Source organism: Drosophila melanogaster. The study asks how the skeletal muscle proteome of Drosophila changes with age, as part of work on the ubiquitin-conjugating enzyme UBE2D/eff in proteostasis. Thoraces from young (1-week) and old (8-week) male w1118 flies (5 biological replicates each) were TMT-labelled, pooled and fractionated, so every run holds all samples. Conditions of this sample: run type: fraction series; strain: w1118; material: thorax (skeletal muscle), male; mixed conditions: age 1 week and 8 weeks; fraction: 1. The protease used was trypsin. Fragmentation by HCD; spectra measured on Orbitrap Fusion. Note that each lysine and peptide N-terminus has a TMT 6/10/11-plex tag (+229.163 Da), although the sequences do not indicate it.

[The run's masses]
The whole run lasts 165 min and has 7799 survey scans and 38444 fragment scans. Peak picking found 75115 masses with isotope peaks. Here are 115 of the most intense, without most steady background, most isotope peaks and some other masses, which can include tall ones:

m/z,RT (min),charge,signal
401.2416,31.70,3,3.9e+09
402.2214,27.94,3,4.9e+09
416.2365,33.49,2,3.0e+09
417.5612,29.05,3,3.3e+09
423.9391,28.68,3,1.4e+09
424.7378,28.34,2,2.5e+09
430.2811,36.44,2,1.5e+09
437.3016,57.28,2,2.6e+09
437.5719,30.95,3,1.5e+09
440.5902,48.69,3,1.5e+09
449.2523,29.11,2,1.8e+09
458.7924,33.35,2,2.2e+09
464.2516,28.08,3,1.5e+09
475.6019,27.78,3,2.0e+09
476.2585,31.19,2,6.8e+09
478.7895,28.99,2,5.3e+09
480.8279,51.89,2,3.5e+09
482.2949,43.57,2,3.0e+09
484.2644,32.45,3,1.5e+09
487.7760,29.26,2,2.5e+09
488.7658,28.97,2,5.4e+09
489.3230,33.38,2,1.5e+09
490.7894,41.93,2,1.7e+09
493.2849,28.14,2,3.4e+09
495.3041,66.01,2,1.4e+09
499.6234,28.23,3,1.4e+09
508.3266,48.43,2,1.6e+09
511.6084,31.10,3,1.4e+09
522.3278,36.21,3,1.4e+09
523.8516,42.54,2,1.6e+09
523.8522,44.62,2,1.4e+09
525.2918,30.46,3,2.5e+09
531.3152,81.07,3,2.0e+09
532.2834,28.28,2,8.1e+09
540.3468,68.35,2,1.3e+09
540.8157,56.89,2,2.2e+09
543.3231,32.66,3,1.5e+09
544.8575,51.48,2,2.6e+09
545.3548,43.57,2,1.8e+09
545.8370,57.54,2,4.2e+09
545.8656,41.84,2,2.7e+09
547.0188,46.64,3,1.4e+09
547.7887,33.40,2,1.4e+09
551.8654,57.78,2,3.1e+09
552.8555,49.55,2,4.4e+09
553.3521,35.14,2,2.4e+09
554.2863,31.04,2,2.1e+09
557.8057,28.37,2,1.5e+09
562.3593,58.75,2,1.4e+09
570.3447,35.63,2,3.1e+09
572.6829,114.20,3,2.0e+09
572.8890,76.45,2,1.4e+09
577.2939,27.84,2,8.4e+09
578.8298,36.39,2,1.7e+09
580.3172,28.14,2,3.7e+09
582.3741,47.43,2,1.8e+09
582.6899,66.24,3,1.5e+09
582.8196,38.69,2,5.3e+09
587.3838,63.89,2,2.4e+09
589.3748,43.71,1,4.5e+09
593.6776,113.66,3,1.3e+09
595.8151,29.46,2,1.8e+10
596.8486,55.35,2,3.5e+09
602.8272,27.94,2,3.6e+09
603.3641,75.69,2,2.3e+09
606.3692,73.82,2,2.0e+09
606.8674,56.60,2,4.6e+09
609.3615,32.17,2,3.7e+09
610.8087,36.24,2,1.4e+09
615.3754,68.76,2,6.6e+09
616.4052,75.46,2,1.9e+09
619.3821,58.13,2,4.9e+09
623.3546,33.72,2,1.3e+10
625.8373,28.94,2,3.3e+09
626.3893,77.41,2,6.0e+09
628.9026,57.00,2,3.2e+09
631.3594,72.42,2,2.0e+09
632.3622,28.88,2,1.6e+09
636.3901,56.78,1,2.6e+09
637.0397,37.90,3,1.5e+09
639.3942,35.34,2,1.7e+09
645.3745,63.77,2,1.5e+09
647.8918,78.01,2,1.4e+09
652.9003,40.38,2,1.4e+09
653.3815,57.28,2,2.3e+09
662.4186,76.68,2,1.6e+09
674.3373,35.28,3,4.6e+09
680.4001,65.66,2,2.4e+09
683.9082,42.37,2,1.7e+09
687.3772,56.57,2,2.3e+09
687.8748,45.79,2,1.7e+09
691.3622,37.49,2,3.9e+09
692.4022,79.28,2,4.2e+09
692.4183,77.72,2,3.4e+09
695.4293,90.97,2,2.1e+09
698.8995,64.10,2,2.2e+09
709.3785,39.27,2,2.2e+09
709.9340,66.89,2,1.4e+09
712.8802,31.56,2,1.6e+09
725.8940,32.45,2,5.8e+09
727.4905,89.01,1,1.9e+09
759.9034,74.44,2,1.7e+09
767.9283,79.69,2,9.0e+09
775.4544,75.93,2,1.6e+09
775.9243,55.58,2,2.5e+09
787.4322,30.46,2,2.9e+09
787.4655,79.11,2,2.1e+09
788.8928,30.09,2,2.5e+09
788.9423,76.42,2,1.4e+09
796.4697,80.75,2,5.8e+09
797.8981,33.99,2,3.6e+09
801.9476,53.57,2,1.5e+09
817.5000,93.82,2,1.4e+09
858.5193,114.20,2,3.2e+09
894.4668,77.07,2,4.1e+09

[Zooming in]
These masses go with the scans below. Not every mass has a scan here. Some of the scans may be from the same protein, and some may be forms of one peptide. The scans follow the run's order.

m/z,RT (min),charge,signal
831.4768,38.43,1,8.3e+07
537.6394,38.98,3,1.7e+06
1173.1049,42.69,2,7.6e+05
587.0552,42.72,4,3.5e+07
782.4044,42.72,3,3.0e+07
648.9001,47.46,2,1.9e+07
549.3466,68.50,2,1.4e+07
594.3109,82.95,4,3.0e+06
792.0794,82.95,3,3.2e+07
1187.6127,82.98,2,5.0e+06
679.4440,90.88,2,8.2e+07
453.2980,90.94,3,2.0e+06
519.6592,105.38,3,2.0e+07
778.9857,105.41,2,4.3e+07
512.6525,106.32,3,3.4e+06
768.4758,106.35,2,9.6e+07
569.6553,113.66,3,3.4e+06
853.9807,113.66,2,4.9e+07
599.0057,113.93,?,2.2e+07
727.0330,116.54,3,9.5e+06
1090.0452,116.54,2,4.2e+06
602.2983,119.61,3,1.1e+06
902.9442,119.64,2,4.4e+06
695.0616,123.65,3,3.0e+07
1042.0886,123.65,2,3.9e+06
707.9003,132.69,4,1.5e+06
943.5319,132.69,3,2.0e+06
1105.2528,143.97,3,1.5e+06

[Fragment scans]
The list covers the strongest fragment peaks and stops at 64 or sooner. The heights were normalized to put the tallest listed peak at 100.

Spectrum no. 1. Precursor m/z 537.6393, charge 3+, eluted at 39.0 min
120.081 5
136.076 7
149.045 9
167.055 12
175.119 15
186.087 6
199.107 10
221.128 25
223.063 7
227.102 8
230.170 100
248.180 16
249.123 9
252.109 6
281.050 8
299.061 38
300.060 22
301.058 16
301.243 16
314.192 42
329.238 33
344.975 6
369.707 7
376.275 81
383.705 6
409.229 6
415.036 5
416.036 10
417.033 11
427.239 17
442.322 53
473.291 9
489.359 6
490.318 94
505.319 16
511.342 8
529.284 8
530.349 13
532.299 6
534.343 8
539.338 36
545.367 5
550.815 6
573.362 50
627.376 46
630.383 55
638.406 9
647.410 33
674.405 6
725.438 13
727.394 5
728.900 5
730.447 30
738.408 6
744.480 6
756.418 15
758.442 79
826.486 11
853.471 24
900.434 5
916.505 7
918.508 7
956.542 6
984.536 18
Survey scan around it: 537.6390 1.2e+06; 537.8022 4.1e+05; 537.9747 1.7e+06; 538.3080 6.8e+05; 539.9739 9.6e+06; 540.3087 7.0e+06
Fragment assignments: 376.275: y(1) +K | 490.318: y(2) +N | 627.376: y(3) +H | 314.192: y(3)++ | 756.418: y(4) +E | 853.471: y(5) +P | 427.239: y(5)++ | 329.238: b(1) +V | 442.322: b(2) +L | 573.362: b(3) +M | 630.383: b(4) +G | 758.442: b(5) +Q | 984.536: b(7) +PE | 473.291: y(2)-NH3 | 738.408: y(4)-H2O | 369.707: y(4)-H2O++ | 301.243: a(1) | 545.367: a(3) | 730.447: a(5) | 956.542: a(7) | 186.087: internal GQ | 199.107: internal PE-CO | 227.102: internal PE | 252.109: internal HN | 230.170: intact tag
First choice: VLMGQPEHNK
Probability correct: 0.99

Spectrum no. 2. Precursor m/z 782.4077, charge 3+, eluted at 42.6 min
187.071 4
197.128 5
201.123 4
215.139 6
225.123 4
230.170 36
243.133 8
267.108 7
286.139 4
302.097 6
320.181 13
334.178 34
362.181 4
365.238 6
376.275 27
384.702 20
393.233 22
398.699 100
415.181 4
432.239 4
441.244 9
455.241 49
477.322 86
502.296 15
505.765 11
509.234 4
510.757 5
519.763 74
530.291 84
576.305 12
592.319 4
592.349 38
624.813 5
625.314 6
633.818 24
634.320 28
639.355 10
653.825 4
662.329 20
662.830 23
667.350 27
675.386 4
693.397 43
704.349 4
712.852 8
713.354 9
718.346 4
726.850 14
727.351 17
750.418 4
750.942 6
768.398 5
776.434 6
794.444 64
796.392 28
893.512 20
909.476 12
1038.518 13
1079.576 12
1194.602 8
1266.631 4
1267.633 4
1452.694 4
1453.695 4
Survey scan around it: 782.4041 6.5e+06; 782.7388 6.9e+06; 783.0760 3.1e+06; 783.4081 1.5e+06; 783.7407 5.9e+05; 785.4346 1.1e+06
Fragment assignments: 376.275: y(1) +K | 477.322: y(2) +T | 592.349: y(3) +D | 693.397: y(4) +T | 794.444: y(5) +T | 893.512: y(6) +V | 1079.576: y(8) +GE | 1194.602: y(9) +D | 393.233: b(1) +Y | 530.291: b(2) +H | 667.350: b(3) +H | 334.178: b(3)++ | 796.392: b(4) +E | 398.699: b(4)++ | 909.476: b(5) +L | 455.241: b(5)++ | 1038.518: b(6) +E | 519.763: b(6)++ | 576.305: b(7)++ +L | 1266.631: b(8) +D | 633.818: b(8)++ | 662.329: b(9)++ +G | 1452.694: b(10) +E | 726.850: b(10)++ | 675.386: y(4)-H2O | 776.434: y(5)-H2O | 510.757: b(6)-H2O++ | 624.813: b(8)-H2O++ | 365.238: a(1) | 502.296: a(2) | 639.355: a(3) | 768.398: a(4) | 187.071: internal GE | 201.123: internal VT | 215.139: internal EL-CO | 225.123: internal EL-H2O | 243.133: internal EL | 267.108: internal HE | 286.139: internal LDG | 302.097: internal DGE | 415.181: internal ELDG | 509.234: internal HELE | 230.170: intact tag | 625.314: b(8)-H2O++ iso1 | 634.320: b(8)++ iso1 | 662.830: b(9)++ iso1 | 727.351: b(10)++ iso1 | 1267.633: b(8) iso1 | 1453.695: b(10) iso1
First choice: YHHELELDGEVTTDTK
Probability correct: 0.99

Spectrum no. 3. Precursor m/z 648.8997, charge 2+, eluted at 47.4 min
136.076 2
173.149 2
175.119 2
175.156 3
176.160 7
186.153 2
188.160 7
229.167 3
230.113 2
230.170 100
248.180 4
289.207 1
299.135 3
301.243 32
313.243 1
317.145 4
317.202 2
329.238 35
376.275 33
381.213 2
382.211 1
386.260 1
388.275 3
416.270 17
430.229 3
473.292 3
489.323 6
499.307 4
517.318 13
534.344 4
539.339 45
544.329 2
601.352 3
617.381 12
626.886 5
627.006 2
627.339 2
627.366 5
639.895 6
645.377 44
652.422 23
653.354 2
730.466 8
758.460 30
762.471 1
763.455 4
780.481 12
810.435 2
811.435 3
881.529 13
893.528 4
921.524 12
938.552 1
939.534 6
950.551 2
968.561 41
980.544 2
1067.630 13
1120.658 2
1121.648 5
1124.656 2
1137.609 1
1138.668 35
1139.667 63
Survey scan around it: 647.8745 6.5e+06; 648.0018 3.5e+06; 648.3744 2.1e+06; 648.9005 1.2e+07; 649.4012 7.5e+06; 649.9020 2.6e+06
Fragment assignments: 376.275: y(1) +K | 539.339: y(2) +Y | 652.422: y(3) +I | 780.481: y(4) +Q | 881.529: y(5) +T | 968.561: y(6) +S | 329.238: b(1) +V | 416.270: b(2) +S | 517.318: b(3) +T | 645.377: b(4) +Q | 758.460: b(5) +I | 921.524: b(6) +Y | 762.471: y(4)-H2O | 763.455: y(4)-NH3 | 950.551: y(6)-H2O | 499.307: b(3)-H2O | 627.366: b(4)-H2O | 301.243: a(1) | 388.275: a(2) | 489.323: a(3) | 617.381: a(4) | 730.466: a(5) | 893.528: a(6) | 639.895: prec-H2O++ | 230.113: internal TQ | 299.135: internal STQ-H2O | 317.145: internal STQ | 430.229: internal STQI | 136.076: imm(Y) | 230.170: intact tag
First choice: VSTQIYK
Probability correct: 0.99

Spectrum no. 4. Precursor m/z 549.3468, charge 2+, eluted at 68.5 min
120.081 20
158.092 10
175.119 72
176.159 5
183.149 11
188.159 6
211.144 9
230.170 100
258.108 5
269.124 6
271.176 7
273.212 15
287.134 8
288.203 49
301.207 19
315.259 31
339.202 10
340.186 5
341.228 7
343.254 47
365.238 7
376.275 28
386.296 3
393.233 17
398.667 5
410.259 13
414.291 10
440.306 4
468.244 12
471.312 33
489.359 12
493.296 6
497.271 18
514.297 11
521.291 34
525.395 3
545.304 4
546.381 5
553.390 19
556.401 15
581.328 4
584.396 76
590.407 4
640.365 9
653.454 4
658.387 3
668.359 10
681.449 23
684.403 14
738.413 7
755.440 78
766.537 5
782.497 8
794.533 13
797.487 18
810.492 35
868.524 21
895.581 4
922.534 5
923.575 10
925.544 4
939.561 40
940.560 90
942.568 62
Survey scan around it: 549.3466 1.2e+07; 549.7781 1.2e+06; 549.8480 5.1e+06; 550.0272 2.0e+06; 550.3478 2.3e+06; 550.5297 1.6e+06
Fragment assignments: 175.119: y(1) +R | 288.203: y(2) +I | 545.304: y(4) +QE | 658.387: y(5) +L | 755.440: y(6) +P | 343.254: b(1) +L | 440.306: b(2) +P | 553.390: b(3) +L | 681.449: b(4) +Q | 810.492: b(5) +E | 923.575: b(6) +I | 158.092: y(1)-NH3 | 271.176: y(2)-NH3 | 738.413: y(6)-NH3 | 315.259: a(1) | 525.395: a(3) | 653.454: a(4) | 782.497: a(5) | 895.581: a(6) | 339.202: internal PLQ | 468.244: internal PLQE | 581.328: internal PLQEI | 230.170: intact tag
First choice: LPLQEIR
Probability correct: 0.99

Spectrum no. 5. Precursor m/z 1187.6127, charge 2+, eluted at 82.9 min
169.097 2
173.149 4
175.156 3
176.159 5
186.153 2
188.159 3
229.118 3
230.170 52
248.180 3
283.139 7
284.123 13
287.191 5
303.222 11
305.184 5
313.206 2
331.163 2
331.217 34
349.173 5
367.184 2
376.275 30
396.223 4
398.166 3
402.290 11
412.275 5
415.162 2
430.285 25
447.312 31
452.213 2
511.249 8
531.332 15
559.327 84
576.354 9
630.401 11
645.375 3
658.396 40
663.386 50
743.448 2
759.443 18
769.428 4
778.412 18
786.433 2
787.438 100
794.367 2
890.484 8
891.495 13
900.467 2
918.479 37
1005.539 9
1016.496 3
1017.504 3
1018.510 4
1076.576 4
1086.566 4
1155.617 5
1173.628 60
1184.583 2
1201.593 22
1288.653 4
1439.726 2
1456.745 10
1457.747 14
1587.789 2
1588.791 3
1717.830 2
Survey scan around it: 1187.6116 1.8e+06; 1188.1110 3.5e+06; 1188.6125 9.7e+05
Fragment assignments: 376.275: y(1) +K | 447.312: y(2) +A | 576.354: y(3) +E | 663.386: y(4) +S | 778.412: y(5) +D | 891.495: y(6) +L | 1005.539: y(7) +N | 1076.576: y(8) +A | 1173.628: y(9) +P | 1288.653: y(10) +D | 1456.745: y(12) +PA | 1587.789: y(13) +M | 331.217: b(1) +T | 430.285: b(2) +V | 559.327: b(3) +E | 658.396: b(4) +V | 787.438: b(5) +E | 918.479: b(6) +M | 1086.566: b(8) +PA | 1201.593: b(9) +D | 645.375: y(4)-H2O | 1155.617: y(9)-H2O | 1439.726: y(12)-NH3 | 412.275: b(2)-H2O | 769.428: b(5)-H2O | 900.467: b(6)-H2O | 303.222: a(1) | 402.290: a(2) | 531.332: a(3) | 630.401: a(4) | 759.443: a(5) | 890.484: a(6) | 169.097: internal PA | 229.118: internal VE | 283.139: internal PAN | 284.123: internal PAD | 396.223: internal PANL | 398.166: internal DPAN | 415.162: internal MPAD | 452.213: internal PADPA | 511.249: internal PANLD | 230.170: intact tag | 1457.747: y(12) iso1 | 1588.791: y(13) iso1
First choice: TVEVEMPADPANLDSEAK
Probability correct: 0.99

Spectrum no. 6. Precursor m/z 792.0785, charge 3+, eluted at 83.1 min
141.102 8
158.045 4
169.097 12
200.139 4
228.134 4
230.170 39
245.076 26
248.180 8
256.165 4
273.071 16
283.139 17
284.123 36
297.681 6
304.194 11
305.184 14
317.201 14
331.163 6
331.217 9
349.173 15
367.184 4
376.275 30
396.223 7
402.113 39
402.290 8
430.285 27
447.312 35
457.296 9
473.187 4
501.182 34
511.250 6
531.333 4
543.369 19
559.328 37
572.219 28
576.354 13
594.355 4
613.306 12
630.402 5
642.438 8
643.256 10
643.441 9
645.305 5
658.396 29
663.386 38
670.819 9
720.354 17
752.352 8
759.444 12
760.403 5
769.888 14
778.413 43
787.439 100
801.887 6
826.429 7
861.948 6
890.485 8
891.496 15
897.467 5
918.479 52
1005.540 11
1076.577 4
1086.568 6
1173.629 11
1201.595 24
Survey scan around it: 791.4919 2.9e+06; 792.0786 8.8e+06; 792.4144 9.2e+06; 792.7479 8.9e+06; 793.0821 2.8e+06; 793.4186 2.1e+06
Same neutral mass as scan 5, at another charge and at about the same time. The peaks in common include scan 5's y(2), y(3), y(4), y(5), y(6), y(7), y(8) and y(9).
Fragment assignments: 376.275: y(1) +K | 447.312: y(2) +A | 576.354: y(3) +E | 663.386: y(4) +S | 778.413: y(5) +D | 891.496: y(6) +L | 1005.540: y(7) +N | 1076.577: y(8) +A | 1173.629: y(9) +P | 331.217: b(1) +T | 430.285: b(2) +V | 559.328: b(3) +E | 658.396: b(4) +V | 787.439: b(5) +E | 918.479: b(6) +M | 1086.568: b(8) +PA | 1201.595: b(9) +D | 760.403: y(5)-H2O | 402.290: a(2) | 531.333: a(3) | 630.402: a(4) | 759.444: a(5) | 890.485: a(6) | 141.102: internal PA-CO | 169.097: internal PA | 200.139: internal NL-CO | 228.134: internal NL | 283.139: internal PAN | 284.123: internal PAD | 396.223: internal PANL | 511.250: internal PANLD | 230.170: intact tag
First choice: TVEVEMPADPANLDSEAK
Probability correct: 0.99

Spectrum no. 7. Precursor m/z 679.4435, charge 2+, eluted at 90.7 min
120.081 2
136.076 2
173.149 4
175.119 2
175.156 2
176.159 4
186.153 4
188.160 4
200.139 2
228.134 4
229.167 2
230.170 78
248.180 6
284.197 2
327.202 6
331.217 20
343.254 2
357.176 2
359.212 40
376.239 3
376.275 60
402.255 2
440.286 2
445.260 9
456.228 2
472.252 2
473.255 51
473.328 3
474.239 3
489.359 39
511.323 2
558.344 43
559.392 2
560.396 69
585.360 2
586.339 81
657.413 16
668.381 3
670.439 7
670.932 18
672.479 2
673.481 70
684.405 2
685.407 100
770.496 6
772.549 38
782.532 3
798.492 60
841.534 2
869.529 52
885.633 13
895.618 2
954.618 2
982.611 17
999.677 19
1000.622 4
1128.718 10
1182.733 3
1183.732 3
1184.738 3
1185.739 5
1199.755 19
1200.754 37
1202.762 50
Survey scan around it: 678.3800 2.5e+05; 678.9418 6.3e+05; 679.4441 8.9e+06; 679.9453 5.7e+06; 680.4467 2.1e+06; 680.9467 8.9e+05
Fragment assignments: 376.275: y(1) +K | 489.359: y(2) +L | 560.396: y(3) +A | 673.481: y(4) +I | 772.549: y(5) +V | 885.633: y(6) +L | 999.677: y(7) +N | 359.212: b(1) +E | 473.255: b(2) +N | 586.339: b(3) +L | 685.407: b(4) +V | 798.492: b(5) +I | 869.529: b(6) +A | 982.611: b(7) +L | 456.228: b(2)-NH3 | 668.381: b(4)-NH3 | 331.217: a(1) | 445.260: a(2) | 558.344: a(3) | 657.413: a(4) | 770.496: a(5) | 841.534: a(6) | 954.618: a(7) | 670.439: prec-H2O++ | 670.932: prec-NH3++ | 200.139: internal NL-CO | 228.134: internal NL | 284.197: internal VIA | 327.202: internal NLV | 440.286: internal NLVI | 230.170: intact tag
First choice: ENLVIALK
Probability correct: 0.99

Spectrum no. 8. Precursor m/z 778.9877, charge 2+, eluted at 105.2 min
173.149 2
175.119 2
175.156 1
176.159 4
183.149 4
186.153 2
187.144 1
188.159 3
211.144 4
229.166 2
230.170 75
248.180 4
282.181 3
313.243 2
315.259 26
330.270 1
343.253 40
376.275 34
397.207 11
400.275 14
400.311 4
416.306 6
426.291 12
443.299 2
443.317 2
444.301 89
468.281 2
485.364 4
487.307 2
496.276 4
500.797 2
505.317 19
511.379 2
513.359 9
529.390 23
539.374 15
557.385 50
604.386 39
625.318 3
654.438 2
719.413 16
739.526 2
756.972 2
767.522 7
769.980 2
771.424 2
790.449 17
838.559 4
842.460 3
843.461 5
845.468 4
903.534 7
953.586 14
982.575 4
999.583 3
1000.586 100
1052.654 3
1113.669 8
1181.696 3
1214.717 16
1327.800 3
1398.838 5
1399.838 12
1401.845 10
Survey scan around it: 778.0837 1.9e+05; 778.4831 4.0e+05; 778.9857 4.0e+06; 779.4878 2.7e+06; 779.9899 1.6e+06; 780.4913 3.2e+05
Fragment assignments: 376.275: y(1) +K | 505.317: y(2) +E | 604.386: y(3) +V | 719.413: y(4) +D | 790.449: y(5) +A | 903.534: y(6) +L | 1000.586: y(7) +P | 500.797: y(7)++ | 1113.669: y(8) +I | 1214.717: y(9) +T | 343.253: b(1) +I | 444.301: b(2) +T | 557.385: b(3) +I | 654.438: b(4) +P | 767.522: b(5) +L | 838.559: b(6) +A | 953.586: b(7) +D | 1052.654: b(8) +V | 1181.696: b(9) +E | 487.307: y(2)-H2O | 982.575: y(7)-H2O | 426.291: b(2)-H2O | 539.374: b(3)-H2O | 315.259: a(1) | 416.306: a(2) | 529.390: a(3) | 739.526: a(5) | 769.980: prec-H2O++ | 183.149: internal IP-CO | 211.144: internal IP | 282.181: internal PLA | 397.207: internal PLAD | 496.276: internal PLADV | 625.318: internal PLADVE | 230.170: intact tag
First choice: ITIPLADVEK
Probability correct: 0.99

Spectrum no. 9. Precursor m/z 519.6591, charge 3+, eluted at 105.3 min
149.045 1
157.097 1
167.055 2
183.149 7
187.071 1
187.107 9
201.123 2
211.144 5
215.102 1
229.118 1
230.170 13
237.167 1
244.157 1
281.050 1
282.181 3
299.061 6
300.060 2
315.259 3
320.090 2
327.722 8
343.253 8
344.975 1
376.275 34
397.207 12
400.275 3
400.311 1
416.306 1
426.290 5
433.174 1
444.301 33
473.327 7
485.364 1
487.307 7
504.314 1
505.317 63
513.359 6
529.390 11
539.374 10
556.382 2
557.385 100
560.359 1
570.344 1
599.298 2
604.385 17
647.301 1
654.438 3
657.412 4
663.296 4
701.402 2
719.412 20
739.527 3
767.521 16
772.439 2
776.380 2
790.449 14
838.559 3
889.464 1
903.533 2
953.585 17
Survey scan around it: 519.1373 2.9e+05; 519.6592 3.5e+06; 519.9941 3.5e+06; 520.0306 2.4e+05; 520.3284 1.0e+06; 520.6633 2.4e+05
Same neutral mass as scan 8, at another charge and at about the same time. The peaks in common include scan 8's b(6), b(7), y(1), y(2), y(3), y(4), y(5) and y(6).
Fragment assignments: 376.275: y(1) +K | 505.317: y(2) +E | 604.385: y(3) +V | 719.412: y(4) +D | 790.449: y(5) +A | 903.533: y(6) +L | 343.253: b(1) +I | 444.301: b(2) +T | 557.385: b(3) +I | 654.438: b(4) +P | 767.521: b(5) +L | 838.559: b(6) +A | 953.585: b(7) +D | 487.307: y(2)-H2O | 244.157: y(2)-H2O++ | 701.402: y(4)-H2O | 772.439: y(5)-H2O | 426.290: b(2)-H2O | 539.374: b(3)-H2O | 315.259: a(1) | 416.306: a(2) | 529.390: a(3) | 739.527: a(5) | 183.149: internal IP-CO | 187.071: internal AD | 187.107: internal DV-CO | 201.123: internal VE-CO | 211.144: internal IP | 215.102: internal DV | 229.118: internal VE | 282.181: internal PLA | 397.207: internal PLAD | 230.170: intact tag
First choice: ITIPLADVEK
Probability correct: 0.99

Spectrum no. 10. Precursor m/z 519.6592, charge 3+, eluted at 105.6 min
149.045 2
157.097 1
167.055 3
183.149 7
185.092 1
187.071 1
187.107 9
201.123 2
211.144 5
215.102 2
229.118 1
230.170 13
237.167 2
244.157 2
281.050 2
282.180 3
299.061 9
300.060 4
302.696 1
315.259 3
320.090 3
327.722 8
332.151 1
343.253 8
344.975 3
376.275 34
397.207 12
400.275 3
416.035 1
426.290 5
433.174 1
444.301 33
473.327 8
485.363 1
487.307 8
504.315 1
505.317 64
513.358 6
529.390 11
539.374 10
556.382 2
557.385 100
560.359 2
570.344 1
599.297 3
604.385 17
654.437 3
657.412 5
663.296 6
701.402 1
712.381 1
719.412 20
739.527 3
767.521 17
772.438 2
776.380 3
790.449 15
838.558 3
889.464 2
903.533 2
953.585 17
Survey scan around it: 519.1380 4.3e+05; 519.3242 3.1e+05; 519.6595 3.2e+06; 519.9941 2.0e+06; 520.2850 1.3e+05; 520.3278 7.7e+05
The same precursor as scan 9 and at about the same time. Shared peaks include scan 9's b(6), b(7), y(1), y(2), y(3), y(4), y(5) and y(6).
Fragment assignments: 376.275: y(1) +K | 505.317: y(2) +E | 604.385: y(3) +V | 302.696: y(3)++ | 719.412: y(4) +D | 790.449: y(5) +A | 903.533: y(6) +L | 343.253: b(1) +I | 444.301: b(2) +T | 557.385: b(3) +I | 654.437: b(4) +P | 767.521: b(5) +L | 838.558: b(6) +A | 953.585: b(7) +D | 487.307: y(2)-H2O | 244.157: y(2)-H2O++ | 701.402: y(4)-H2O | 772.438: y(5)-H2O | 426.290: b(2)-H2O | 539.374: b(3)-H2O | 315.259: a(1) | 529.390: a(3) | 739.527: a(5) | 183.149: internal IP-CO | 187.071: internal AD | 187.107: internal DV-CO | 201.123: internal VE-CO | 211.144: internal IP | 215.102: internal DV | 229.118: internal VE | 282.180: internal PLA | 397.207: internal PLAD | 230.170: intact tag
First choice: ITIPLADVEK
Probability correct: 0.99

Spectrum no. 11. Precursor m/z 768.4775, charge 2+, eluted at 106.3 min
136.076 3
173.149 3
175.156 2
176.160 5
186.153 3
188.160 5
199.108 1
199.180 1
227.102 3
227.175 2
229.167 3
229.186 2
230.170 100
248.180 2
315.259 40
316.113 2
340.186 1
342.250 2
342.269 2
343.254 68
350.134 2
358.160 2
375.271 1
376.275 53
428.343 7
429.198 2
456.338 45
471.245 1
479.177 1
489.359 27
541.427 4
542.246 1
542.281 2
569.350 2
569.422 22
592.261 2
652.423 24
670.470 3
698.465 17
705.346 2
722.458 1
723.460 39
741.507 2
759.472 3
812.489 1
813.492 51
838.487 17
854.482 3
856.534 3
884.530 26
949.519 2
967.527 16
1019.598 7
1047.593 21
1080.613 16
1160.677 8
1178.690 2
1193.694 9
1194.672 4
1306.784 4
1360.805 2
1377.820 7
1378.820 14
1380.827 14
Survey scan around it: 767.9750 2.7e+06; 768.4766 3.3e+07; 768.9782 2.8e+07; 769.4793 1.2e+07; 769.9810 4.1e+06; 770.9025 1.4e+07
Fragment assignments: 376.275: y(1) +K | 489.359: y(2) +I | 652.423: y(3) +Y | 723.460: y(4) +A | 838.487: y(5) +D | 967.527: y(6) +E | 1080.613: y(7) +L | 1193.694: y(8) +L | 343.254: b(1) +L | 456.338: b(2) +L | 569.422: b(3) +L | 698.465: b(4) +E | 813.492: b(5) +D | 884.530: b(6) +A | 1047.593: b(7) +Y | 1160.677: b(8) +I | 949.519: y(6)-H2O | 315.259: a(1) | 428.343: a(2) | 541.427: a(3) | 670.470: a(4) | 856.534: a(6) | 1019.598: a(7) | 759.472: prec-H2O++ | 199.180: internal LL-CO | 227.175: internal LL | 316.113: internal EDA | 350.134: internal DAY | 358.160: internal LED | 429.198: internal LEDA | 471.245: internal LLED | 479.177: internal EDAY | 136.076: imm(Y) | 230.170: intact tag
First choice: LLLEDAYIK
Probability correct: 0.99

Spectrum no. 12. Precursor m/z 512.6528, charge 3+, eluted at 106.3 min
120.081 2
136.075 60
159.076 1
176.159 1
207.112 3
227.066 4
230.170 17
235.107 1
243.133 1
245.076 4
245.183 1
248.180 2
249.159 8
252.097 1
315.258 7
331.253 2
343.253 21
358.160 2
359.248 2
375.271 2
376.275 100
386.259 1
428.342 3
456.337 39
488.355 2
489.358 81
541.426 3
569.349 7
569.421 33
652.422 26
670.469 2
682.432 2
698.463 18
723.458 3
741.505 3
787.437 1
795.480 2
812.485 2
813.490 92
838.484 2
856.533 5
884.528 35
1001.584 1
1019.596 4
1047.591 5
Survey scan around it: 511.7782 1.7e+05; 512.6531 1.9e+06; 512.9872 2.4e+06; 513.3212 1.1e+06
Same neutral mass as scan 11, at another charge and at about the same time. The peaks in common include that scan's b(5), b(6), b(7), y(1), y(2), y(3), y(4) and y(5).
Fragment assignments: 376.275: y(1) +K | 489.358: y(2) +I | 245.183: y(2)++ | 652.422: y(3) +Y | 723.458: y(4) +A | 838.484: y(5) +D | 343.253: b(1) +L | 456.337: b(2) +L | 569.421: b(3) +L | 698.463: b(4) +E | 813.490: b(5) +D | 884.528: b(6) +A | 1047.591: b(7) +Y | 359.248: y(1)-NH3 | 795.480: b(5)-H2O | 315.258: a(1) | 428.342: a(2) | 541.426: a(3) | 670.469: a(4) | 856.533: a(6) | 1019.596: a(7) | 207.112: internal AY-CO | 227.066: internal ED-H2O | 235.107: internal AY | 243.133: internal LE | 245.076: internal ED | 358.160: internal LED | 136.075: imm(Y) | 230.170: intact tag
First choice: LLLEDAYIK
Probability correct: 0.99

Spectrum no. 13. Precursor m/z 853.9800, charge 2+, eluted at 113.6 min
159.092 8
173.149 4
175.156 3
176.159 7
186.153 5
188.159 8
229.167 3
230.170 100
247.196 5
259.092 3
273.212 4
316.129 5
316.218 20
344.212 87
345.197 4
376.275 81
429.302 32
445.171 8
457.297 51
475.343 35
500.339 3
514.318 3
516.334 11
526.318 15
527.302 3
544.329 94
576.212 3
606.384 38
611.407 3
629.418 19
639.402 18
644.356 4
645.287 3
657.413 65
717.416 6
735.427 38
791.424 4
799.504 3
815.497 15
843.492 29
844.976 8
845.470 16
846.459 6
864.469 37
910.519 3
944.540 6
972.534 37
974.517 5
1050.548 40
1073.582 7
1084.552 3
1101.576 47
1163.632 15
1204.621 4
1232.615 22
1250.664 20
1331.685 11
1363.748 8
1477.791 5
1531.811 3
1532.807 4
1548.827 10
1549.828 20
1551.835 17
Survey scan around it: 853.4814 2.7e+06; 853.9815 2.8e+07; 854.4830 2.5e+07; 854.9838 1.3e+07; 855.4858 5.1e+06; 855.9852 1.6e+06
Fragment assignments: 376.275: y(1) +K | 475.343: y(2) +V | 606.384: y(3) +M | 735.427: y(4) +E | 864.469: y(5) +E | 1050.548: y(6) +W | 1163.632: y(7) +L | 1250.664: y(8) +S | 1363.748: y(9) +L | 344.212: b(1) +N | 457.297: b(2) +L | 544.329: b(3) +S | 657.413: b(4) +L | 843.492: b(5) +W | 972.534: b(6) +E | 1101.576: b(7) +E | 1232.615: b(8) +M | 1331.685: b(9) +V | 717.416: y(4)-H2O | 846.459: y(5)-H2O | 526.318: b(3)-H2O | 527.302: b(3)-NH3 | 639.402: b(4)-H2O | 1084.552: b(7)-NH3 | 316.218: a(1) | 429.302: a(2) | 516.334: a(3) | 629.418: a(4) | 815.497: a(5) | 944.540: a(6) | 1073.582: a(7) | 1204.621: a(8) | 844.976: prec-H2O++ | 845.470: prec-NH3++ | 259.092: internal EE | 316.129: internal WE | 445.171: internal WEE | 576.212: internal WEEM | 159.092: imm(W) | 230.170: intact tag
First choice: NLSLWEEMVK
Probability correct: 0.99

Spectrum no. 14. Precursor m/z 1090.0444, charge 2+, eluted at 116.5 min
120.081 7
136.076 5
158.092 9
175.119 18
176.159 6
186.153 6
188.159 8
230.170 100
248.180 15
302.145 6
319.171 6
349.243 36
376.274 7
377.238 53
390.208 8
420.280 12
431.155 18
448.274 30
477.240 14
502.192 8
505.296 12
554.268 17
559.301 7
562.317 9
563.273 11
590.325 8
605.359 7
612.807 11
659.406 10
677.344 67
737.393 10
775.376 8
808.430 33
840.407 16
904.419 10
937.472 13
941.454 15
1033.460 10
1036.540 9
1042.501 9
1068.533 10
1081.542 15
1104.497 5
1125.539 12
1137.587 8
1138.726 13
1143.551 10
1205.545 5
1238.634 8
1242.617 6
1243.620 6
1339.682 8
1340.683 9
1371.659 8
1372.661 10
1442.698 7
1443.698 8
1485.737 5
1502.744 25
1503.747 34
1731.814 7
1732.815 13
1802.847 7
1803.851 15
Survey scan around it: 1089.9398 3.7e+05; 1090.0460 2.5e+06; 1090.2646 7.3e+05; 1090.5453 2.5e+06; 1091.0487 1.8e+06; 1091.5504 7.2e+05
Fragment assignments: 175.119: y(1) +R | 319.171: y(3) +SG | 390.208: y(4) +A | 477.240: y(5) +S | 590.325: y(6) +I | 737.393: y(7) +F | 808.430: y(8) +A | 937.472: y(9) +E | 1036.540: y(10) +V | 1137.587: y(11) +T | 1238.634: y(12) +T | 1339.682: y(13) +T | 1502.744: y(14) +Y | 1731.814: y(17) +GGD | 1802.847: y(18) +A | 377.238: b(1) +F | 448.274: b(2) +A | 505.296: b(3) +G | 562.317: b(4) +G | 677.344: b(5) +D | 840.407: b(6) +Y | 941.454: b(7) +T | 1042.501: b(8) +T | 1143.551: b(9) +T | 1242.617: b(10) +V | 1371.659: b(11) +E | 1442.698: b(12) +A | 158.092: y(1)-NH3 | 302.145: y(3)-NH3 | 1125.539: b(9)-H2O | 349.243: a(1) | 420.280: a(2) | 120.081: imm(F) | 136.076: imm(Y) | 230.170: intact tag | 1243.620: b(10) iso1 | 1340.683: y(13) iso1 | 1372.661: b(11) iso1 | 1443.698: b(12) iso1 | 1503.747: y(14) iso1 | 1732.815: y(17) iso1 | 1803.851: y(18) iso1
First choice: FAGGDYTTTVEAFISASGR
Probability correct: 0.99

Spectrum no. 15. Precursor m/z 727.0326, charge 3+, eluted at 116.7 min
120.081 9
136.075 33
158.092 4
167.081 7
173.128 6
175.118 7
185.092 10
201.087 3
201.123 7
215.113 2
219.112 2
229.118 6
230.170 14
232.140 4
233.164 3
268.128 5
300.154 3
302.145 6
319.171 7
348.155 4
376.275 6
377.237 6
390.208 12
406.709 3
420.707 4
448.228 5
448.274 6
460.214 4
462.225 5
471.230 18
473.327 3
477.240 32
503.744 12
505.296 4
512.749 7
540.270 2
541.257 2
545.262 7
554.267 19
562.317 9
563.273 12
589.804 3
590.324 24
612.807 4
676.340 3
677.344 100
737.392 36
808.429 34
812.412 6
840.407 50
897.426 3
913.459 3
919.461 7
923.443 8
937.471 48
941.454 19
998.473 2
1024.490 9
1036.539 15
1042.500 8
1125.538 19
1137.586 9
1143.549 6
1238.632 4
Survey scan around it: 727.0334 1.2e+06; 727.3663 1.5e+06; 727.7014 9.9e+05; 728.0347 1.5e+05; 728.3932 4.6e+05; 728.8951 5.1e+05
Same neutral mass as scan 14, at another charge and at about the same time. Recurring here: scan 14's y(5), y(6), y(7), y(8), y(9), y(10), y(11) and y(12).
Fragment assignments: 175.118: y(1) +R | 232.140: y(2) +G | 319.171: y(3) +S | 390.208: y(4) +A | 477.240: y(5) +S | 590.324: y(6) +I | 737.392: y(7) +F | 808.429: y(8) +A | 937.471: y(9) +E | 1036.539: y(10) +V | 1137.586: y(11) +T | 1238.632: y(12) +T | 377.237: b(1) +F | 448.274: b(2) +A | 505.296: b(3) +G | 562.317: b(4) +G | 677.344: b(5) +D | 840.407: b(6) +Y | 941.454: b(7) +T | 1042.500: b(8) +T | 1143.549: b(9) +T | 158.092: y(1)-NH3 | 215.113: y(2)-NH3 | 302.145: y(3)-NH3 | 460.214: y(5)-NH3 | 919.461: y(9)-H2O | 923.443: b(7)-H2O | 1024.490: b(8)-H2O | 1125.538: b(9)-H2O | 812.412: a(6) | 913.459: a(7) | 173.128: internal TV-CO | 201.087: internal EA | 201.123: internal TV | 219.112: internal AF | 229.118: internal VE | 300.154: internal VEA | 348.155: internal EAF | 120.081: imm(F) | 136.075: imm(Y) | 230.170: intact tag
First choice: FAGGDYTTTVEAFISASGR
Probability correct: 0.99

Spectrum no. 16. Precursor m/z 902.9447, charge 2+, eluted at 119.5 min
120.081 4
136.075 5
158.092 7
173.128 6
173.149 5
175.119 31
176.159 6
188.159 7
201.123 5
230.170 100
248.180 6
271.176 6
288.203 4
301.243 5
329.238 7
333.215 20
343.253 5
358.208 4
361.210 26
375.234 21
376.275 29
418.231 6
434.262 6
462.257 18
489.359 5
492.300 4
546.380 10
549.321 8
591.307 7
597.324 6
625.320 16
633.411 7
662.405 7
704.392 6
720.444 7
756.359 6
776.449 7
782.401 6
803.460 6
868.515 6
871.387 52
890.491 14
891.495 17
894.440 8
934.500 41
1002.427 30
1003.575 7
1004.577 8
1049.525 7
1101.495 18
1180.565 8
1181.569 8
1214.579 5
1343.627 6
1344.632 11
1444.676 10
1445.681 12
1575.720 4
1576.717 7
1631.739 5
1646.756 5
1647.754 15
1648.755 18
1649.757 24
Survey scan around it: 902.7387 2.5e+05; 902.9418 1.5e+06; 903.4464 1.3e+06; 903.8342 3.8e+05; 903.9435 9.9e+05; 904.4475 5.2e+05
Fragment assignments: 175.119: y(1) +R | 288.203: y(2) +L | 375.234: y(3) +S | 591.307: y(5) +SE | 704.392: y(6) +I | 803.460: y(7) +V | 934.500: y(8) +M | 1049.525: y(9) +D | 1180.565: y(10) +M | 1343.627: y(11) +Y | 1444.676: y(12) +T | 361.210: b(1) +M | 462.257: b(2) +T | 625.320: b(3) +Y | 756.359: b(4) +M | 871.387: b(5) +D | 1002.427: b(6) +M | 1101.495: b(7) +V | 1214.579: b(8) +I | 158.092: y(1)-NH3 | 271.176: y(2)-NH3 | 358.208: y(3)-NH3 | 333.215: a(1) | 434.262: a(2) | 597.324: a(3) | 173.128: internal IS-CO | 201.123: internal IS | 136.075: imm(Y) | 230.170: intact tag | 1181.569: y(10) iso1 | 1445.681: y(12) iso1
First choice: MTYMDMVISESLR
Probability correct: 0.99

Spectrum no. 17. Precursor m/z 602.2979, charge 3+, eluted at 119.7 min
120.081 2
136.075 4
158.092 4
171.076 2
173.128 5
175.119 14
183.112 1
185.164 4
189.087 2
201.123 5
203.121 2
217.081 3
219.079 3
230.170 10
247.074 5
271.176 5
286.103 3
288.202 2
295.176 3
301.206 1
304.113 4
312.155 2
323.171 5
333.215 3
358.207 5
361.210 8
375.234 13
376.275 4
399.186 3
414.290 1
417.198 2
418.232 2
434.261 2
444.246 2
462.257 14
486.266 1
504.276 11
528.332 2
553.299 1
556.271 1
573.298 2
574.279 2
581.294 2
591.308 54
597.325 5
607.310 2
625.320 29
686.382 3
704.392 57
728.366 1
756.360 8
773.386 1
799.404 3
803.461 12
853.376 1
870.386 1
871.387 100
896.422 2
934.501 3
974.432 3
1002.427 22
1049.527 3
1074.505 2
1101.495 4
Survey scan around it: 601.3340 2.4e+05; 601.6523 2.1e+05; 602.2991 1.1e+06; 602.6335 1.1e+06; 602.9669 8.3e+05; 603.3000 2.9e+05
The same neutral mass as scan 16, in a different charge state and at about the same time. Shared peaks include scan 16's y(1), y(2), y(3), y(5), y(6), y(7), y(8) and y(9).
Fragment assignments: 175.119: y(1) +R | 288.202: y(2) +L | 375.234: y(3) +S | 504.276: y(4) +E | 591.308: y(5) +S | 704.392: y(6) +I | 803.461: y(7) +V | 934.501: y(8) +M | 1049.527: y(9) +D | 361.210: b(1) +M | 462.257: b(2) +T | 625.320: b(3) +Y | 756.360: b(4) +M | 871.387: b(5) +D | 1002.427: b(6) +M | 1101.495: b(7) +V | 158.092: y(1)-NH3 | 271.176: y(2)-NH3 | 358.207: y(3)-NH3 | 486.266: y(4)-H2O | 573.298: y(5)-H2O | 574.279: y(5)-NH3 | 686.382: y(6)-H2O | 444.246: b(2)-H2O | 607.310: b(3)-H2O | 853.376: b(5)-H2O | 333.215: a(1) | 434.261: a(2) | 597.325: a(3) | 728.366: a(4) | 974.432: a(6) | 173.128: internal IS-CO | 183.112: internal IS-H2O | 189.087: internal SE-CO | 201.123: internal IS | 217.081: internal SE | 219.079: internal MD-CO | 247.074: internal MD | 286.103: internal SES-H2O | 304.113: internal SES | 417.198: internal ISES | 136.075: imm(Y) | 230.170: intact tag
First choice: MTYMDMVISESLR
Probability correct: 0.99

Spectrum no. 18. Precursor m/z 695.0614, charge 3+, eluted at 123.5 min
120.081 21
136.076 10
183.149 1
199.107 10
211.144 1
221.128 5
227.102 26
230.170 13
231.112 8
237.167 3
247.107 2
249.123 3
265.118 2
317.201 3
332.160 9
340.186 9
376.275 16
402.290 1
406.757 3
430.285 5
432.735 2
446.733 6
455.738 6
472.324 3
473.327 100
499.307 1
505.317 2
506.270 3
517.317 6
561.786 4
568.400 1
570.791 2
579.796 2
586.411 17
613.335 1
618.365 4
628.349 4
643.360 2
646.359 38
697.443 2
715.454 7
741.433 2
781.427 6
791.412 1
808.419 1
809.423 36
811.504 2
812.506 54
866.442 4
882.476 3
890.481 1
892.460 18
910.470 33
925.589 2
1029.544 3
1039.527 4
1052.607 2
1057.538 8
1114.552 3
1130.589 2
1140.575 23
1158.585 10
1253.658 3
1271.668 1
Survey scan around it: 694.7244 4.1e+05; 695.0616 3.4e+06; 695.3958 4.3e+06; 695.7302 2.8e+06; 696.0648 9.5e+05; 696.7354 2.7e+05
Fragment assignments: 376.275: y(1) +K | 473.327: y(2) +P | 237.167: y(2)++ | 586.411: y(3) +L | 715.454: y(4) +E | 812.506: y(5) +P | 406.757: y(5)++ | 925.589: y(6) +L | 317.201: b(1) +S | 430.285: b(2) +L | 517.317: b(3) +S | 646.359: b(4) +E | 809.423: b(5) +Y | 910.470: b(6) +T | 1057.538: b(7) +F | 1158.585: b(8) +T | 1271.668: b(9) +L | 568.400: y(3)-H2O | 697.443: y(4)-H2O | 499.307: b(3)-H2O | 628.349: b(4)-H2O | 791.412: b(5)-H2O | 892.460: b(6)-H2O | 1039.527: b(7)-H2O | 1140.575: b(8)-H2O | 1253.658: b(9)-H2O | 402.290: a(2) | 618.365: a(4) | 781.427: a(5) | 882.476: a(6) | 1029.544: a(7) | 1130.589: a(8) | 183.149: internal LP-CO | 199.107: internal PE-CO | 211.144: internal LP | 221.128: internal TF-CO | 227.102: internal PE | 231.112: internal TF-H2O | 247.107: internal YT-H2O | 249.123: internal TF | 265.118: internal YT | 340.186: internal LPE | 120.081: imm(F) | 136.076: imm(Y) | 230.170: intact tag
First choice: SLSEYTFTLPELPK
Probability correct: 0.99

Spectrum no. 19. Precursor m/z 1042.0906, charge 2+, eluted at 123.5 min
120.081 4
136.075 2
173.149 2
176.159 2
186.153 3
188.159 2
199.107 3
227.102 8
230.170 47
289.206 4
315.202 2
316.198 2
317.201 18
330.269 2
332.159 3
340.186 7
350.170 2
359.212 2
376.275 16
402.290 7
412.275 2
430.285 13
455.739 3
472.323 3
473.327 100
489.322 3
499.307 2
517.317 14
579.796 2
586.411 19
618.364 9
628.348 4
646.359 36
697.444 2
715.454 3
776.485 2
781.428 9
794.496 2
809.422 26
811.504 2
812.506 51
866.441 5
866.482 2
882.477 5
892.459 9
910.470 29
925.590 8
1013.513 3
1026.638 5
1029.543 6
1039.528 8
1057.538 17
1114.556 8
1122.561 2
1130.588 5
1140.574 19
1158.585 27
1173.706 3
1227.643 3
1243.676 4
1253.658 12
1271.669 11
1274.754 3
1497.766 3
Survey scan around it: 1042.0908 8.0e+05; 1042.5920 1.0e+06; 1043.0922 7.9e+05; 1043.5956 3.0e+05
The same neutral mass as scan 18, in a different charge state and at about the same time. Shared peaks include that scan's b(8), b(9), y(1), y(2), y(3), y(4), y(5) and y(6).
Fragment assignments: 376.275: y(1) +K | 473.327: y(2) +P | 586.411: y(3) +L | 715.454: y(4) +E | 812.506: y(5) +P | 925.590: y(6) +L | 1026.638: y(7) +T | 1173.706: y(8) +F | 1274.754: y(9) +T | 317.201: b(1) +S | 430.285: b(2) +L | 517.317: b(3) +S | 646.359: b(4) +E | 809.422: b(5) +Y | 910.470: b(6) +T | 1057.538: b(7) +F | 1158.585: b(8) +T | 1271.669: b(9) +L | 1497.766: b(11) +PE | 697.444: y(4)-H2O | 794.496: y(5)-H2O | 412.275: b(2)-H2O | 499.307: b(3)-H2O | 628.348: b(4)-H2O | 892.459: b(6)-H2O | 1039.528: b(7)-H2O | 1140.574: b(8)-H2O | 1253.658: b(9)-H2O | 289.206: a(1) | 402.290: a(2) | 489.322: a(3) | 618.364: a(4) | 781.428: a(5) | 882.477: a(6) | 1029.543: a(7) | 1130.588: a(8) | 1243.676: a(9) | 199.107: internal PE-CO | 227.102: internal PE | 332.159: internal TFT-H2O | 340.186: internal LPE | 350.170: internal TFT | 120.081: imm(F) | 136.075: imm(Y) | 230.170: intact tag
First choice: SLSEYTFTLPELPK
Probability correct: 0.99

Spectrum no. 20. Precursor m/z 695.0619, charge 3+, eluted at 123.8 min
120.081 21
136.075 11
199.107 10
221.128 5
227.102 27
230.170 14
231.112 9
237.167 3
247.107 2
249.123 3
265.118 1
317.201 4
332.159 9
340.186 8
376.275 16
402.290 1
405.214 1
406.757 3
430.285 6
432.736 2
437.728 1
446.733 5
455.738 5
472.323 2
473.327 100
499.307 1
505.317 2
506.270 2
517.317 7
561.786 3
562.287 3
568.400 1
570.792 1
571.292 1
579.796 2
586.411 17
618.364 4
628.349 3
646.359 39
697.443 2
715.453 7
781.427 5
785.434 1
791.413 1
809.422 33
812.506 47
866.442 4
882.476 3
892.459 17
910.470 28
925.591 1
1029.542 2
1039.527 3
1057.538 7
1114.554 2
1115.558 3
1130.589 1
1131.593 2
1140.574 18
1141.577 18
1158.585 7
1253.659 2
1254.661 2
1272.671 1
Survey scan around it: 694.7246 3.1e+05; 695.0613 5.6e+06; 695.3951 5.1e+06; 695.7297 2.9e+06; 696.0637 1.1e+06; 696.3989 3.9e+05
Same precursor as scan 18 and at about the same time. Shared peaks include that scan's y(1), y(2), y(2)++, y(3), y(4), y(5), y(5)++ and y(6).
Fragment assignments: 376.275: y(1) +K | 473.327: y(2) +P | 237.167: y(2)++ | 586.411: y(3) +L | 715.453: y(4) +E | 812.506: y(5) +P | 406.757: y(5)++ | 925.591: y(6) +L | 317.201: b(1) +S | 430.285: b(2) +L | 517.317: b(3) +S | 646.359: b(4) +E | 809.422: b(5) +Y | 910.470: b(6) +T | 1057.538: b(7) +F | 1158.585: b(8) +T | 568.400: y(3)-H2O | 697.443: y(4)-H2O | 499.307: b(3)-H2O | 628.349: b(4)-H2O | 791.413: b(5)-H2O | 892.459: b(6)-H2O | 1039.527: b(7)-H2O | 1140.574: b(8)-H2O | 1253.659: b(9)-H2O | 402.290: a(2) | 618.364: a(4) | 781.427: a(5) | 882.476: a(6) | 1029.542: a(7) | 1130.589: a(8) | 199.107: internal PE-CO | 221.128: internal TF-CO | 227.102: internal PE | 231.112: internal TF-H2O | 247.107: internal YT-H2O | 249.123: internal TF | 265.118: internal YT | 340.186: internal LPE | 120.081: imm(F) | 136.075: imm(Y) | 230.170: intact tag | 1131.593: a(8) iso1 | 1141.577: b(8)-H2O iso1 | 1254.661: b(9)-H2O iso1
First choice: SLSEYTFTLPELPK
Probability correct: 0.99

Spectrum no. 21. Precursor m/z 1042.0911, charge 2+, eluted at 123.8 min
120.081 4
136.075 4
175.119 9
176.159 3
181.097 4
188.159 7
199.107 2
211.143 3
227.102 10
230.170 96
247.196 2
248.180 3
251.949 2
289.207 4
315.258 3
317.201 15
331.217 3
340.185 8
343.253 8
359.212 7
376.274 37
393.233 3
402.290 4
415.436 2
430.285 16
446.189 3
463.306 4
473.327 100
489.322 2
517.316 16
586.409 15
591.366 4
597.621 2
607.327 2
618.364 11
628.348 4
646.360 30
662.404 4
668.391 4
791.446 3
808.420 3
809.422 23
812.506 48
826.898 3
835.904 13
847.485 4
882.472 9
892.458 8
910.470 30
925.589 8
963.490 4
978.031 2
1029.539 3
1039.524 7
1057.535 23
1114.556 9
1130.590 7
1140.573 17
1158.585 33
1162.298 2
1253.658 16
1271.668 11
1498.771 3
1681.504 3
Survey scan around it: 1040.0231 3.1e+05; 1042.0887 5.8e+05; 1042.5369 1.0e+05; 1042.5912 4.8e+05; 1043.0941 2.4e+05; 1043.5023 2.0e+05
Same precursor as scan 19 and at about the same time. The peaks in common include that scan's b(7), b(8), b(9), y(1), y(2), y(3), y(5) and y(6).
Fragment assignments: 376.274: y(1) +K | 473.327: y(2) +P | 586.409: y(3) +L | 812.506: y(5) +PE | 925.589: y(6) +L | 317.201: b(1) +S | 430.285: b(2) +L | 517.316: b(3) +S | 646.360: b(4) +E | 809.422: b(5) +Y | 910.470: b(6) +T | 1057.535: b(7) +F | 1158.585: b(8) +T | 1271.668: b(9) +L | 628.348: b(4)-H2O | 892.458: b(6)-H2O | 1039.524: b(7)-H2O | 1140.573: b(8)-H2O | 1253.658: b(9)-H2O | 289.207: a(1) | 402.290: a(2) | 489.322: a(3) | 618.364: a(4) | 882.472: a(6) | 1029.539: a(7) | 1130.590: a(8) | 199.107: internal PE-CO | 211.143: internal LP | 227.102: internal PE | 340.185: internal LPE | 120.081: imm(F) | 136.075: imm(Y) | 230.170: intact tag
First choice: SLSEYTFTLPELPK
Probability correct: 0.99

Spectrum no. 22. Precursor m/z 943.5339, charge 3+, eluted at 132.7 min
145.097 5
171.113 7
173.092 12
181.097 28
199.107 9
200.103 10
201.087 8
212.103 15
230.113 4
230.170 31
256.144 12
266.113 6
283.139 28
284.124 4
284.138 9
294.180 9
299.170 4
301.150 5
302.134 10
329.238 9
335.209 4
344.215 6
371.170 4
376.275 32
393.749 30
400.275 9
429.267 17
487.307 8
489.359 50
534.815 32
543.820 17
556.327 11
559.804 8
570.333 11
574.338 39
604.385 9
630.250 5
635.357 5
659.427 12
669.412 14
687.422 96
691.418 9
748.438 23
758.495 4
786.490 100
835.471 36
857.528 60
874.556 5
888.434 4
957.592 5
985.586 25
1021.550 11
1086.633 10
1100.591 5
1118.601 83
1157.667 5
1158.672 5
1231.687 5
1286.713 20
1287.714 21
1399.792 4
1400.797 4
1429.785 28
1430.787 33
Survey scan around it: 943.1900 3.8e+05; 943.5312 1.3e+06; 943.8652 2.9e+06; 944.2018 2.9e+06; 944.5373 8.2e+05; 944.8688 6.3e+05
Fragment assignments: 376.275: y(1) +K | 489.359: y(2) +L | 604.385: y(3) +D | 691.418: y(4) +S | 748.438: y(5) +G | 835.471: y(6) +S | 1021.550: y(7) +W | 1118.601: y(8) +P | 559.804: y(8)++ | 1231.687: y(9) +L | 1429.785: y(11) +PT | 329.238: b(1) +V | 400.275: b(2) +A | 487.307: b(3) +S | 574.338: b(4) +S | 687.422: b(5) +I | 786.490: b(6) +V | 857.528: b(7) +A | 985.586: b(8) +Q | 1086.633: b(9) +T | 1157.667: b(10) +A | 1286.713: b(11) +E | 1399.792: b(12) +I | 294.180: y(3)-NH3++ | 1100.591: y(8)-H2O | 556.327: b(4)-H2O | 669.412: b(5)-H2O | 659.427: a(5) | 758.495: a(6) | 957.592: a(8) | 145.097: internal TA-CO | 171.113: internal VA | 173.092: internal TA | 181.097: internal PT-H2O | 199.107: internal PT | 200.103: internal AQ | 201.087: internal AE | 212.103: internal QT-H2O | 230.113: internal QT | 256.144: internal PW-CO | 283.139: internal AQT-H2O | 284.124: internal TAE-H2O | 284.138: internal PW | 299.170: internal VAQ | 301.150: internal AQT | 302.134: internal TAE | 371.170: internal PWS | 630.250: internal PWSGSD | 230.170: intact tag | 1158.672: b(10) iso1 | 1287.714: b(11) iso1 | 1400.797: b(12) iso1 | 1430.787: y(11) iso1
First choice: VASSIVAQTAEIPTLPWSGSDLK
Probability correct: 0.99

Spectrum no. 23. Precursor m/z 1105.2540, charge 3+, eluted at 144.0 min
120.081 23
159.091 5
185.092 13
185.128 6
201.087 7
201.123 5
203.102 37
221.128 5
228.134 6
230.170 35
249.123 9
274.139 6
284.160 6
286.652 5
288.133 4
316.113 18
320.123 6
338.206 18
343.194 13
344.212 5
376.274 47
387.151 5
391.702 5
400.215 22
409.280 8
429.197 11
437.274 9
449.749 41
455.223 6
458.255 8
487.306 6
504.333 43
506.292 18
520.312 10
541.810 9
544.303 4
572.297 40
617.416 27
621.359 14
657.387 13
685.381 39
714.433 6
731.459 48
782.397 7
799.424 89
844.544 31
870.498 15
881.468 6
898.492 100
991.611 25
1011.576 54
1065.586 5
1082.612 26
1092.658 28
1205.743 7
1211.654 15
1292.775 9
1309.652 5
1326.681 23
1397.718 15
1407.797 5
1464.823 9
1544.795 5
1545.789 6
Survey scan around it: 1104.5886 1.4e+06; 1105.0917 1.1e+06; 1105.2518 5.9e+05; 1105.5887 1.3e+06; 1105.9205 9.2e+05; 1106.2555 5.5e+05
Fragment assignments: 376.274: y(1) +K | 504.333: y(2) +Q | 617.416: y(3) +L | 731.459: y(4) +N | 844.544: y(5) +L | 991.611: y(6) +F | 1092.658: y(7) +T | 1205.743: y(8) +L | 1292.775: y(9) +S | 1407.797: y(10) +D | 1464.823: y(11) +G | 344.212: b(1) +N | 458.255: b(2) +N | 572.297: b(3) +N | 685.381: b(4) +I | 799.424: b(5) +N | 898.492: b(6) +V | 1011.576: b(7) +L | 1082.612: b(8) +A | 1211.654: b(9) +E | 1326.681: b(10) +D | 1397.718: b(11) +A | 1544.795: b(12) +F | 487.306: y(2)-NH3 | 714.433: y(4)-NH3 | 782.397: b(5)-NH3 | 881.468: b(6)-NH3 | 1065.586: b(8)-NH3 | 1309.652: b(10)-NH3 | 544.303: a(3) | 657.387: a(4) | 870.498: a(6) | 185.128: internal LA | 201.087: internal AE | 201.123: internal SL | 221.128: internal FT-CO | 228.134: internal NI | 249.123: internal FT | 316.113: internal AED | 320.123: internal FGD | 387.151: internal AEDA | 429.197: internal LAED | 120.081: imm(F) | 230.170: intact tag | 1545.789: b(12) iso1
First choice: NNNINVLAEDAFTGFGDSLTFLNLQK
Probability correct: 0.99

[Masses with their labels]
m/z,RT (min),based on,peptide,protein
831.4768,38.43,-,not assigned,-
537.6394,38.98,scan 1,VLMGQPEHNK,MICAL-like
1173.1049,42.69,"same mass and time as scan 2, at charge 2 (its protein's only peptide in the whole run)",YHHELELDGEVTTDTK,Fis1 (rests on one peptide)
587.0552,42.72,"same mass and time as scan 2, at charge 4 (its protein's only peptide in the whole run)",YHHELELDGEVTTDTK,Fis1 (rests on one peptide)
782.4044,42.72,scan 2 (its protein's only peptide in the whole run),YHHELELDGEVTTDTK,Fis1 (rests on one peptide)
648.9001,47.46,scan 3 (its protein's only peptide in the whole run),VSTQIYK,CG32486 (rests on one peptide)
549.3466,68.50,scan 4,LPLQEIR,MICAL-like
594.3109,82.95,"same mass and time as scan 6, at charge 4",TVEVEMPADPANLDSEAK,Acc
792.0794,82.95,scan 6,TVEVEMPADPANLDSEAK,Acc
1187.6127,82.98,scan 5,TVEVEMPADPANLDSEAK,Acc
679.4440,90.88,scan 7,ENLVIALK,Acc
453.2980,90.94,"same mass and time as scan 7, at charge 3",ENLVIALK,Acc
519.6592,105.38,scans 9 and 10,ITIPLADVEK,GluProRS
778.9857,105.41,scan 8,ITIPLADVEK,GluProRS
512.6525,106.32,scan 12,LLLEDAYIK,Acc
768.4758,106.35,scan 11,LLLEDAYIK,Acc
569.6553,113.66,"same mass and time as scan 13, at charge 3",NLSLWEEMVK,GluProRS
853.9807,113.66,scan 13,NLSLWEEMVK,GluProRS
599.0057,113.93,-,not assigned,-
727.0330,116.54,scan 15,FAGGDYTTTVEAFISASGR,GluProRS
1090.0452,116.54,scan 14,FAGGDYTTTVEAFISASGR,GluProRS
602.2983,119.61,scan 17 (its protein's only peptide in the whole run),MTYMDMVISESLR,Cyp9b2 (or a close relative) (rests on one peptide)
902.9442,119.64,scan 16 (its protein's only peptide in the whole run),MTYMDMVISESLR,Cyp9b2 (or a close relative) (rests on one peptide)
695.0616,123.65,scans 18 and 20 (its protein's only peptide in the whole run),SLSEYTFTLPELPK,koi (rests on one peptide)
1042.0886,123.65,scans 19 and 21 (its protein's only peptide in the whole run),SLSEYTFTLPELPK,koi (rests on one peptide)
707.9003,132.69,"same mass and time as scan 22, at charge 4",VASSIVAQTAEIPTLPWSGSDLK,Acc
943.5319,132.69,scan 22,VASSIVAQTAEIPTLPWSGSDLK,Acc
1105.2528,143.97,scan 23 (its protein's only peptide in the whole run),NNNINVLAEDAFTGFGDSLTFLNLQK,MIP14966p (D0Z756) (rests on one peptide)

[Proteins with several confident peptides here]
- Scans 1 and 4: 2 peptides of LD45758p (MICAL-like, Q9VU34). These scans cover residues 777-783 and 881-890 of its 1010 residues.
- Scans 5, 6, 7, 11, 12 and 22: 4 peptides of Acetyl-CoA carboxylase, isoform A (Acc, A1Z784). These scans cover residues 386-408, 709-716, 2123-2140 and 2355-2363 of its 2482 residues.
- Scans 8, 9, 10, 13, 14 and 15: 3 peptides of Bifunctional glutamate/proline--tRNA ligase (GluProRS, P28668). These scans cover residues 325-334, 1417-1435 and 1590-1599 of its 1714 residues.